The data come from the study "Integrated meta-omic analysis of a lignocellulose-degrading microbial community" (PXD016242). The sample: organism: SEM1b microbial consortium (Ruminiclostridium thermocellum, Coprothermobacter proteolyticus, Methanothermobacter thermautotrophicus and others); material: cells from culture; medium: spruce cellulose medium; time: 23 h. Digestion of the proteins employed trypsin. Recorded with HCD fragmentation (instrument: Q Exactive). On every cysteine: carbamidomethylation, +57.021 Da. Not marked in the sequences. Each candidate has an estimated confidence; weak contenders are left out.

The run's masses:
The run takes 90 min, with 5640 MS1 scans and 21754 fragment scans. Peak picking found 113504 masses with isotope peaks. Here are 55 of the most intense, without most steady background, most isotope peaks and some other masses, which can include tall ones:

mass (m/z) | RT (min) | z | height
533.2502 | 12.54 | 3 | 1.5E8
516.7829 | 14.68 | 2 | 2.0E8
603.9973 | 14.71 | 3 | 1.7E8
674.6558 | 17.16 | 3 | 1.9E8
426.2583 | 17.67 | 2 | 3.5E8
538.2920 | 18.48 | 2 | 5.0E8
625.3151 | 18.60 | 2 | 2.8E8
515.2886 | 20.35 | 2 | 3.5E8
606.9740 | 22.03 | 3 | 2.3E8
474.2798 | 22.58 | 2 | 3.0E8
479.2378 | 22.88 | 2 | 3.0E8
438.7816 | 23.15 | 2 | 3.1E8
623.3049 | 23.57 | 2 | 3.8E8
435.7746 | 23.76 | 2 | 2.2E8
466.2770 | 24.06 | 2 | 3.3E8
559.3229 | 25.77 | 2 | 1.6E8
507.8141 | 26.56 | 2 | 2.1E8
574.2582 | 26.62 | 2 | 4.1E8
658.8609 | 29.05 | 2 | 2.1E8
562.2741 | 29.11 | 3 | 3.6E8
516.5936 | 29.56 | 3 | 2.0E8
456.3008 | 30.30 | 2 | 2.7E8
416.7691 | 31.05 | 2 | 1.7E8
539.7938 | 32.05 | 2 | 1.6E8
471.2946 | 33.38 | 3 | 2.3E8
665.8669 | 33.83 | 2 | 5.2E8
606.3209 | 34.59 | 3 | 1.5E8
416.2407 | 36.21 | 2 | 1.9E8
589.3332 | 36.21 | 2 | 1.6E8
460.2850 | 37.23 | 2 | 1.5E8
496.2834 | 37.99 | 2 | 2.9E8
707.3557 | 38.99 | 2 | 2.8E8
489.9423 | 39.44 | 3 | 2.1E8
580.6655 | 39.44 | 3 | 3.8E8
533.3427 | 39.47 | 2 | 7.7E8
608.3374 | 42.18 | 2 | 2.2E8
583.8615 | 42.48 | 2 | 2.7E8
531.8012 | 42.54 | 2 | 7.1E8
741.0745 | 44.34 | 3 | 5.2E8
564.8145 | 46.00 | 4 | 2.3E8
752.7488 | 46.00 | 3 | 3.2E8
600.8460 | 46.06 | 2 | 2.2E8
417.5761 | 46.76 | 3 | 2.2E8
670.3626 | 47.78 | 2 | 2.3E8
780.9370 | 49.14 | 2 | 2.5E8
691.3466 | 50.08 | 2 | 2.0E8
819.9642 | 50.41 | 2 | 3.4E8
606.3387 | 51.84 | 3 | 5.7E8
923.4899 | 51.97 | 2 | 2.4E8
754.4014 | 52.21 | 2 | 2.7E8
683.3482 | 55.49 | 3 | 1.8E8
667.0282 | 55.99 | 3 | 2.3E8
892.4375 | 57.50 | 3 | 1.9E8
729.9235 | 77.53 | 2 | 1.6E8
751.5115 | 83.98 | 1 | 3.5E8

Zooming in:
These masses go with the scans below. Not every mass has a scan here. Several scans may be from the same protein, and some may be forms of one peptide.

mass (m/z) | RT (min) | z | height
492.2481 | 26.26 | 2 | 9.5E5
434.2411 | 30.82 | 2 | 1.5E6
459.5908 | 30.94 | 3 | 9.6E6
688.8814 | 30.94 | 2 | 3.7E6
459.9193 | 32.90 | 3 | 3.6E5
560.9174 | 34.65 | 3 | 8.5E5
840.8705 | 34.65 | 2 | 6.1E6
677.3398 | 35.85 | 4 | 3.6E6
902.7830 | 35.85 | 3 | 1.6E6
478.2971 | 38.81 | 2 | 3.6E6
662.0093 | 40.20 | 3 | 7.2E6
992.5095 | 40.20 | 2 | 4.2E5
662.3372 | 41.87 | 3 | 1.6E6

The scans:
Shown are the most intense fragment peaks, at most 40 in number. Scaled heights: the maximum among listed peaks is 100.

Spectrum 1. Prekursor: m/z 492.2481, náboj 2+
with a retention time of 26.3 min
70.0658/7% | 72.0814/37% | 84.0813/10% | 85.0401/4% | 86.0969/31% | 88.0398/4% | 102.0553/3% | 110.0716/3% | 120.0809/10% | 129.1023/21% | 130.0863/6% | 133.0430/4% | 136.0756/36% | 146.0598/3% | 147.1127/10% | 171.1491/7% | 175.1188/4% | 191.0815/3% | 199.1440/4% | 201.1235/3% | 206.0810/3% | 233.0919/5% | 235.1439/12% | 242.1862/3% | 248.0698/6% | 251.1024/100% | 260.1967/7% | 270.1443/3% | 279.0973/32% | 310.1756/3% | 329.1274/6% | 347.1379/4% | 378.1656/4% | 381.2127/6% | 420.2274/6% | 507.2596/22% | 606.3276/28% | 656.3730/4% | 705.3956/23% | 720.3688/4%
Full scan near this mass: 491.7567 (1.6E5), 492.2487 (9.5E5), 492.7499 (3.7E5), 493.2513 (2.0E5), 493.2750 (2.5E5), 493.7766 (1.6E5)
ID: DYVVSCLK (prob. 0.99)
Matched peaks: a2 251.1024 | imm(V) 72.0814 | imm(Y) 136.0756 | b2 279.0973 | imm(L/I) 86.0969 | y5 606.3276 | y6 705.3956 | y4 507.2596 | y1-H2O 129.1023 | y1 147.1127 | imm(K-NH3) 84.0813 | y2 260.1967 | int(VV-CO) 171.1491 | y1-NH3 130.0863 | int(VSC-H2O) 329.1274 | int(SC) 248.0698 | y3 420.2274 | b3 378.1656 | int(VV) 199.1440 | a1 88.0398 | imm(C(cam)) 133.0430 | int(VSC) 347.1379 | y2-H2O 242.1862

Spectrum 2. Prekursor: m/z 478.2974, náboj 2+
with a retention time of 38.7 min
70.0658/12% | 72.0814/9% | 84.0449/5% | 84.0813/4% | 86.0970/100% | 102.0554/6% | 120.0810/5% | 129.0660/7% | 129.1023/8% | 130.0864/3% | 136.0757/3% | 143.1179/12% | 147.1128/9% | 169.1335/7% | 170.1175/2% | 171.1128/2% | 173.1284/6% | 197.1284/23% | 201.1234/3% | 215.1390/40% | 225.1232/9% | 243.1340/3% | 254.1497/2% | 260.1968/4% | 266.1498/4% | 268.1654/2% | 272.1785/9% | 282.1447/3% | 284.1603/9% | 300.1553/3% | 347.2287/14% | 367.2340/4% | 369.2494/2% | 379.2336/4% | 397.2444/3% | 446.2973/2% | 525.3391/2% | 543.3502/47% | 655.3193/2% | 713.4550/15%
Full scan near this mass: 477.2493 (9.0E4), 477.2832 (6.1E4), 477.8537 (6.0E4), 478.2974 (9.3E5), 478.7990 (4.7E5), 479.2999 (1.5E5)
ID: EIGLPVSLK (prob. 0.99)
Matched peaks: imm(L/I) 86.0970 | y5 543.3502 | a2 215.1390 | int(PV) 197.1284 | y7 713.4550 | y3 347.2287 | imm(P) 70.0658 | int(IG-CO) 143.1179 | y1 147.1128 | int(PVS) 284.1603 | imm(V) 72.0814 | b2-H2O 225.1232 | y5^2 272.1785 | y1-H2O 129.1023 | int(PV-CO) 169.1335 | a1 102.0554 | int(SL-CO) 173.1284 | imm(E-H2O) 84.0449 | imm(K-NH3) 84.0813 | y2 260.1968 | int(GLPV) 367.2340 | int(PVS-H2O) 266.1498 | b3-H2O 282.1447 | b2 243.1340 | int(SL) 201.1234 | y1-NH3 130.0864 | int(LPVS) 397.2444 | b3 300.1553 | y4 446.2973 | int(IG) 171.1128 | int(GLP) 268.1654 | y5-H2O 525.3391

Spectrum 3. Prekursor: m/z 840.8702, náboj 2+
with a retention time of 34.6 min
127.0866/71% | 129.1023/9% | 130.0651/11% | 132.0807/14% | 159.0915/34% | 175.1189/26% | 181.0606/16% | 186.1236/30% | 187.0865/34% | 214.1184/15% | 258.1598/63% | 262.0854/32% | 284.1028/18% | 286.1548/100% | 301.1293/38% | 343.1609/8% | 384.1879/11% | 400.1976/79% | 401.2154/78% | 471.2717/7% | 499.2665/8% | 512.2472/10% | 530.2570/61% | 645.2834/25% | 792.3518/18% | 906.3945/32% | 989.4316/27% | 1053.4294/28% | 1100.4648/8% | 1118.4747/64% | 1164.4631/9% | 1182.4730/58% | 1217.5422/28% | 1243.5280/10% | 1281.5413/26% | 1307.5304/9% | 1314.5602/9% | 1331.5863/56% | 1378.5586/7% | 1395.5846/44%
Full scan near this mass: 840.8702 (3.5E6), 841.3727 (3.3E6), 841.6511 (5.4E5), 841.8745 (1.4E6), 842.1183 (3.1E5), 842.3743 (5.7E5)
ID: VWNVEM(+15.99)NFDEPER (prob. 0.99)
Matched peaks: b2 286.1548 | b3 400.1976 | y3 401.2154 | y9-CH4SO 1118.4747 | a2 258.1598 | y4 530.2570 | y9 1182.4730 | y11-CH4SO 1331.5863 | y11 1395.5846 | int(WN) 301.1293 | imm(W) 159.0915 | int(M(+15.99)N) 262.0854 | y7 906.3945 | int(NV-CO) 186.1236 | y8 1053.4294 | y10-CH4SO 1217.5422 | y8-CH4SO 989.4316 | y1 175.1189 | y10 1281.5413 | y5 645.2834 | y6 792.3518 | int(NV) 214.1184 | y3-NH3 384.1879 | y4-H2O 512.2472 | y9-H2O 1164.4631 | b4 499.2665 | int(NVE) 343.1609 | a4 471.2717 | y11-NH3 1378.5586

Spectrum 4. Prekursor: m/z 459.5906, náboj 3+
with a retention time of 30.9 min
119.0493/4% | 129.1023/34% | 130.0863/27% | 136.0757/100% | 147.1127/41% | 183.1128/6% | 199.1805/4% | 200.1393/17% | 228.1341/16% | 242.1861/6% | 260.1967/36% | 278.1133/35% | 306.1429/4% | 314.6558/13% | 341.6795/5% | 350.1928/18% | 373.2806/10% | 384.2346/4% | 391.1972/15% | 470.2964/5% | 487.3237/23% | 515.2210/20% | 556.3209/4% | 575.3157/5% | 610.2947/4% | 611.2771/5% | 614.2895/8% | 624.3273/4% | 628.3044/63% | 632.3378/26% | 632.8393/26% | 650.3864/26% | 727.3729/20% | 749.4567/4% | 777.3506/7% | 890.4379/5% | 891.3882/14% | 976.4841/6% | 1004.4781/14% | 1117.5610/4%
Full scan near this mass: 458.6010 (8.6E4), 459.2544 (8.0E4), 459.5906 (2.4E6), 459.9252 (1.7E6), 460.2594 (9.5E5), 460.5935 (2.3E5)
ID: LNREDVYNILK (prob. 0.99)
Matched peaks: imm(Y) 136.0757 | b5 628.3044 | y1 147.1127 | y2 260.1967 | int(YN) 278.1133 | y1-H2O 129.1023 | y1-NH3 130.0863 | y10^2 13C 632.8393 | y10^2 632.3378 | y5 650.3864 | y4 487.3237 | b6 727.3729 | int(NRED) 515.2210 | a2 200.1393 | b2 228.1341 | int(YNI) 391.1972 | b8 1004.4781 | b5^2 314.6558 | y3 373.2806 | a8 976.4841 | y2-H2O 242.1861 | b5-NH3 611.2771 | y4-NH3 470.2964 | y9^2 575.3157 | b7 890.4379 | b5-NH3^2 306.1429 | b9 1117.5610 | b5-H2O 610.2947 | y6 749.4567 | b3 384.2346

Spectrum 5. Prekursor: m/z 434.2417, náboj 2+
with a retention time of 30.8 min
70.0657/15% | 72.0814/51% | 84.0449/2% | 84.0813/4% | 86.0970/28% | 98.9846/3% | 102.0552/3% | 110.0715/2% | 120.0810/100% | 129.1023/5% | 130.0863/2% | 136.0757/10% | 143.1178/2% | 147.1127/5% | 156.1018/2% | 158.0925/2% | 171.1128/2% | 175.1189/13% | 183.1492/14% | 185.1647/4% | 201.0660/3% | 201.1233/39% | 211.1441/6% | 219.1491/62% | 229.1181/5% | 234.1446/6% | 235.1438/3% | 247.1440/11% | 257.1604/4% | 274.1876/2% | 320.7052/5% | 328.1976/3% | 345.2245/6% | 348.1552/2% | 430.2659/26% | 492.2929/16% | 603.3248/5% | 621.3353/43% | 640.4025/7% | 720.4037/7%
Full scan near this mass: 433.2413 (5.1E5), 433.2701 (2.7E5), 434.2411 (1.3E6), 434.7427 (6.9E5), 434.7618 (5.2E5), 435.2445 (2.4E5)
ID: FVQ(+0.98)FAVR (prob. 0.99)
Matched peaks: imm(F) 120.0810 | a2 219.1491 | imm(V) 72.0814 | y5 621.3353 | int(VQ(+0.98)-CO) 201.1233 | y4 492.2929 | y1 175.1189 | b2 247.1440 | y6 720.4037 | y3 345.2245 | int(VQ(+0.98)) 229.1181 | y2-NH3 257.1604 | y3-NH3 328.1976 | int(AV-CO) 143.1178 | int(Q(+0.98)FA) 348.1552 | y1-NH3 158.0925 | y2 274.1876 | int(AV) 171.1128

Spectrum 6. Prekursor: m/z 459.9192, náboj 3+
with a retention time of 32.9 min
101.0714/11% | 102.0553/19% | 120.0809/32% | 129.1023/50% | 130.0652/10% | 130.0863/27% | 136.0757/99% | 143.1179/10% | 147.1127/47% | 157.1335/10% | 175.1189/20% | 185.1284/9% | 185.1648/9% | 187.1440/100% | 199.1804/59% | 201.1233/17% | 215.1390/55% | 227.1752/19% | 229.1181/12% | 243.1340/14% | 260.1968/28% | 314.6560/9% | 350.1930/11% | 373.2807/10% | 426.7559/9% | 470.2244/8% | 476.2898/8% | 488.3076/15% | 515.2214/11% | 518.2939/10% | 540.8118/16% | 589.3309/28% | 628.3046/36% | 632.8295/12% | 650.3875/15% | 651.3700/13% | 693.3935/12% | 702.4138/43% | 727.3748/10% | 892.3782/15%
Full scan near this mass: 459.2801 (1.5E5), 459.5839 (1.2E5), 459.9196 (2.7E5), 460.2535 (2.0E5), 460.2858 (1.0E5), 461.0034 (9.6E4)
Against scan 4, this peptide measures about 0.99 Da heavier. Shared peaks include that scan's b5, b5^2, b6, y1, y2 and y3. Moved by the same mass, divided by the ion's charge: scan 4's y4 to 488.3076, y5 to 651.3700, y10^2 to 632.8295.
ID: LNREDVYN(+0.98)ILK (prob. 0.99)
Matched peaks: y3^2 187.1440 | imm(Y) 136.0757 | int(IL-CO) 199.1804 | y1-H2O 129.1023 | y1 147.1127 | b5 628.3046 | y2 260.1968 | y1-NH3 130.0863 | imm(E) 102.0553 | int(IL) 227.1752 | int(N(+0.98)I-CO) 201.1233 | y4 488.3076 | y5 651.3700 | y10^2 632.8295 | int(N(+0.98)I) 229.1181 | int(NRED) 515.2214 | b6 727.3748 | y3 373.2807 | b5^2 314.6560

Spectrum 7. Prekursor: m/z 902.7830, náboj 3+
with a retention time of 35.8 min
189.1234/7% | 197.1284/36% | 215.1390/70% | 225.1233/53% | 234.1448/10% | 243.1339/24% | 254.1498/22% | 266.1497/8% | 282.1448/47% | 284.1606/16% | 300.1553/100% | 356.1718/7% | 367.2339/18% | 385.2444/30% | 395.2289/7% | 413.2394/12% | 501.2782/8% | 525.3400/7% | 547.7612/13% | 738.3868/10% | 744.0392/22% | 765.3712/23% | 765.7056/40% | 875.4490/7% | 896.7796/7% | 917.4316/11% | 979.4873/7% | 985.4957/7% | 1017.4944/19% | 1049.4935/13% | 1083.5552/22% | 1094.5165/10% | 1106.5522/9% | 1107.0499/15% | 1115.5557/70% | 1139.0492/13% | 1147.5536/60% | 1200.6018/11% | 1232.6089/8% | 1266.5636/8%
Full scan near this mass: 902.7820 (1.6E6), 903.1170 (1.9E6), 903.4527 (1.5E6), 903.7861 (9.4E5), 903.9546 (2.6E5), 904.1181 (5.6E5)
Compared with scan 2, the neutral mass is about 1750.75 Da heavier. Shared peaks include that scan's b2 and b3. Moved by the same mass, divided by the ion's charge: that scan's y5^2 to 1147.5536 (y20^2 here).
ID: EIGLPVSLKEM(+15.99)NIGDDRLEEM(+15.99)ASK (prob. 0.90)
Matched peaks: b3 300.1553 | a2 215.1390 | y20-CH4SO^2 1115.5557 | y20^2 1147.5536 | b2-H2O 225.1233 | b3-H2O 282.1448 | int(PV) 197.1284 | a4 385.2444 | b2 243.1339 | y18-CH4SO^2 1017.4944 | int(GLPV) 367.2339 | int(PVS) 284.1606 | y9^2 547.7612 | y20-NH3^2 1139.0492 | y18^2 1049.4935 | b4 413.2394 | y22-CH4SO^2 1200.6018 | y2 234.1448 | y9 1094.5165 | y22^2 1232.6089 | y11 1266.5636 | int(PVS-H2O) 266.1497 | int(PVSLK) 525.3400 | b4-H2O 395.2289 | y8 979.4873 | precursor-H2O^3 896.7796

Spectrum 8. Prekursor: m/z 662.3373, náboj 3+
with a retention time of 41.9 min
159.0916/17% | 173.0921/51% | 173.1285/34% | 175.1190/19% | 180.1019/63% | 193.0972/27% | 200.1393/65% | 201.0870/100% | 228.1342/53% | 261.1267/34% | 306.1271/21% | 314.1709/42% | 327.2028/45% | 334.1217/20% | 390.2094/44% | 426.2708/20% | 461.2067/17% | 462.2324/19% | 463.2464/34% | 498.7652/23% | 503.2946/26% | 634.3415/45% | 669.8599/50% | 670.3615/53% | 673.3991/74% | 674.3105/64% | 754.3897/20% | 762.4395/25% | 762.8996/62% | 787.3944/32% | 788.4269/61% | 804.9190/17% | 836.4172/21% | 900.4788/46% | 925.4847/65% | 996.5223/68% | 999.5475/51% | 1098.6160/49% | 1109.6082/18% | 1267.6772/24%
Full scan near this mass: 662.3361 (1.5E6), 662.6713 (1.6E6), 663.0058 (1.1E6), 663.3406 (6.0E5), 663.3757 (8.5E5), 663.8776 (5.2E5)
ID: AEIM(+15.99)WAGTIAHN(+0.98)GLLGTGR (prob. 0.99)
Matched peaks: b2 201.0870 | y7 673.3991 | y10 996.5223 | y9 925.4847 | y15^2 762.8996 | y8 788.4269 | y14^2 13C 670.3615 | a2 173.0921 | y14^2 669.8599 | y13^2 634.3415 | y4 390.2094 | b3 314.1709 | int(IM(+15.99)) 261.1267 | y9^2 463.2464 | y5 503.2946 | y13 1267.6772 | y10^2 498.7652 | y16^2 836.4172 | int(M(+15.99)W-CO) 306.1271 | int(M(+15.99)W) 334.1217 | y15-NH3^2 754.3897 | y1 175.1190 | y11 1109.6082 | imm(W) 159.0916 | b4 461.2067

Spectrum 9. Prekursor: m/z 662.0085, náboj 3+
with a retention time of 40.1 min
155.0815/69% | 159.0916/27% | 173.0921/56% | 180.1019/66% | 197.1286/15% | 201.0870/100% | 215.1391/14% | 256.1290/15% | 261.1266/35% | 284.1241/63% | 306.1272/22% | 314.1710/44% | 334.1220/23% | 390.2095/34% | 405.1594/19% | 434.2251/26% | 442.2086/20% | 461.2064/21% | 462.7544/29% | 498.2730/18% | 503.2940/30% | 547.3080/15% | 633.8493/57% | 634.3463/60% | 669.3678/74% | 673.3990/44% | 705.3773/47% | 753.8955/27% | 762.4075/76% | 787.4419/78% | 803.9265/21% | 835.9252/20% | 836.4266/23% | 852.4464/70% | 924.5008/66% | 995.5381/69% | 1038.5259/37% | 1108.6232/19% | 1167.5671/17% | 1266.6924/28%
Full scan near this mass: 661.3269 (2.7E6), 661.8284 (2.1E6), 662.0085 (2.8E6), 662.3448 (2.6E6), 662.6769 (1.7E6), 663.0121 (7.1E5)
Against scan 8, the neutral mass is about 0.99 Da lighter. Recurring here: that scan's b2, b3, b4, y4, y5 and y7. Shifted by that mass, divided by the ion's charge: scan 8's y8 to 787.4419, y9 to 924.5008, y9^2 to 462.7544, y10 to 995.5381, y10^2 to 498.2730.
ID: AEIM(+15.99)WAGTIAHNGLLGTGR (prob. 0.99)
Matched peaks: b2 201.0870 | y8 787.4419 | y15^2 762.4075 | y14^2 669.3678 | y10 995.5381 | y9 924.5008 | y13^2 13C 634.3463 | y13^2 633.8493 | a2 173.0921 | y7 673.3990 | b3 314.1710 | int(IM(+15.99)) 261.1266 | y4 390.2095 | y5 503.2940 | y9^2 462.7544 | y13 1266.6924 | imm(W) 159.0916 | y15-NH3^2 753.8955 | int(M(+15.99)W) 334.1220 | y16^2 13C 836.4266 | int(M(+15.99)W-CO) 306.1272 | y16-CH4SO^2 803.9265 | b4 461.2064 | y16^2 835.9252 | y11 1108.6232 | int(M(+15.99)WA) 405.1594 | y10^2 498.2730 | int(TI-H2O) 197.1286 | int(TI) 215.1391
Probable co-eluting peptide: GPEWFASIGTEK (2+, m/z 661.33): b2 155.0815 | b3 284.1241 | y4 434.2251 | y5 547.3080 | y7 705.3773 | y8 852.4464 | y9 1038.5259 | y10 1167.5671

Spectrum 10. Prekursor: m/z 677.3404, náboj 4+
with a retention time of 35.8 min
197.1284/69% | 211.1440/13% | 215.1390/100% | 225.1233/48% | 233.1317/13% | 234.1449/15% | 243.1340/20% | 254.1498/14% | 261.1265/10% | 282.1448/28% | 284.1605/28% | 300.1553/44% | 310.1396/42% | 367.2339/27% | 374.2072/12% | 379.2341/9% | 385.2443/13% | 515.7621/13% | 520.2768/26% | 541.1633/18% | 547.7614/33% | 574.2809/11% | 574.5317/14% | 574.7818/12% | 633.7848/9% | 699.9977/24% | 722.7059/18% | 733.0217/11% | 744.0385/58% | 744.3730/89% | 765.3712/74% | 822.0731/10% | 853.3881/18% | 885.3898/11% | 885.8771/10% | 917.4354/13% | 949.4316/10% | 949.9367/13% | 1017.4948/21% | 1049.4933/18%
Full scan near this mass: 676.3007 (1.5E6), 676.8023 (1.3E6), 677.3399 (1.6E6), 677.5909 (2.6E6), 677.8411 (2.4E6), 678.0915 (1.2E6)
Same neutral mass as scan 7, at another charge and at about the same time. Recurring here: scan 7's b2, b3, y2, y9^2 and y18^2.
ID: EIGLPVSLKEM(+15.99)NIGDDRLEEM(+15.99)ASK (prob. 0.90)
Matched peaks: a2 215.1390 | y20^3 765.3712 | int(PV) 197.1284 | b2-H2O 225.1233 | b3 300.1553 | y9^2 547.7614 | b3-H2O 282.1448 | int(PVS) 284.1605 | int(GLPV) 367.2339 | y18^3 699.9977 | y18-CH4SO^2 1017.4948 | b2 243.1340 | y18^2 1049.4933 | y15-CH4SO^2 853.3881 | y2 234.1449 | y16-CH4SO^2 917.4354 | y16^2 13C 949.9367 | int(LP) 211.1440 | y9-CH4SO^2 515.7621 | y19^3 733.0217 | y15^2 885.3898 | y22^3 822.0731 | y16^2 949.4316 | y11^2 633.7848

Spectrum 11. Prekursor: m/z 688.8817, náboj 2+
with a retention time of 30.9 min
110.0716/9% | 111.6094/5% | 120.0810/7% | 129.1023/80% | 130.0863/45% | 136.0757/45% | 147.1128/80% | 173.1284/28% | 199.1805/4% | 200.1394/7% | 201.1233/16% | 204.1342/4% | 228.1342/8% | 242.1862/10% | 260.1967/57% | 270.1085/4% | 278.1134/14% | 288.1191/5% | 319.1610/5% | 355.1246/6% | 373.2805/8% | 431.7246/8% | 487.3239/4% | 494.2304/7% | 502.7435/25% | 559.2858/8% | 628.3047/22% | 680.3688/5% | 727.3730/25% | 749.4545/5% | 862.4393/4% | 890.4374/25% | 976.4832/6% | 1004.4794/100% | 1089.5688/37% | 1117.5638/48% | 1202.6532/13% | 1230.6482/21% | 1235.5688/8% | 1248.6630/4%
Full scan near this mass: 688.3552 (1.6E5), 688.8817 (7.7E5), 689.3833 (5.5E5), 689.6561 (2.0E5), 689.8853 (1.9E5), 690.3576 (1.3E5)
The same neutral mass as scan 4, in a different charge state and at about the same time. Recurring here: that scan's b7, b8, b9, y1, y2, y3, y4 and y6.
ID: LNREDVYNILK (prob. 0.99)
Matched peaks: b8 1004.4794 | y1 147.1128 | y1-H2O 129.1023 | y2 260.1967 | b9 1117.5638 | imm(Y) 136.0757 | y1-NH3 130.0863 | a9 1089.5688 | b6 727.3730 | b8^2 502.7435 | b7 890.4374 | b5 628.3047 | b10 1230.6482 | int(YN) 278.1134 | a10 1202.6532 | y2-H2O 242.1862 | b9^2 559.2858 | y3 373.2805 | b2 228.1342 | b8-NH3^2 494.2304 | a2 200.1394 | a8 976.4832 | precursor-NH3^2 680.3688 | y6 749.4545 | a7 862.4393 | y4 487.3239

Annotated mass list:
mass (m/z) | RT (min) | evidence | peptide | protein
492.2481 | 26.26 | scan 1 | DYVVSCLK | Homoserine dehydrogenase (A3DC50)
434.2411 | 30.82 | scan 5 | FVQ(+0.98)FAVR | Iron-containing alcohol dehydrogenase (A3DBL3)
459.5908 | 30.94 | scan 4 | LNREDVYNILK | Iron-containing alcohol dehydrogenase (A3DBL3)
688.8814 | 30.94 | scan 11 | LNREDVYNILK | Iron-containing alcohol dehydrogenase (A3DBL3)
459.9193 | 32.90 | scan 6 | LNREDVYN(+0.98)ILK | Iron-containing alcohol dehydrogenase (A3DBL3)
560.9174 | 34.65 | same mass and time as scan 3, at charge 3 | VWNVEM(+15.99)NFDEPER | Iron-containing alcohol dehydrogenase (A3DBL3)
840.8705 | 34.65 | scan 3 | VWNVEM(+15.99)NFDEPER | Iron-containing alcohol dehydrogenase (A3DBL3)
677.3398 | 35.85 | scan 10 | EIGLPVSLKEM(+15.99)NIGDDRLEEM(+15.99)ASK | Iron-containing alcohol dehydrogenase (A3DBL3)
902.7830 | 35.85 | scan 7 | EIGLPVSLKEM(+15.99)NIGDDRLEEM(+15.99)ASK | Iron-containing alcohol dehydrogenase (A3DBL3)
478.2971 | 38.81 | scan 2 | EIGLPVSLK | Iron-containing alcohol dehydrogenase (A3DBL3)
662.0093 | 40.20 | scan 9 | AEIM(+15.99)WAGTIAHNGLLGTGR | Iron-containing alcohol dehydrogenase (A3DBL3)
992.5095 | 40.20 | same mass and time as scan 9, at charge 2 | AEIM(+15.99)WAGTIAHNGLLGTGR | Iron-containing alcohol dehydrogenase (A3DBL3)
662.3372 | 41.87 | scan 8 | AEIM(+15.99)WAGTIAHN(+0.98)GLLGTGR | Iron-containing alcohol dehydrogenase (A3DBL3)

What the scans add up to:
- Scans 2, 3, 4, 5, 6, 7, 8, 9, 10 and 11: 6 peptides of Iron-containing alcohol dehydrogenase (Cthe_0101, A3DBL3, Acetivibrio thermocellus). These scans cover residues 242-260, 304-323, 338-361 and 376-386 of its 389 residues.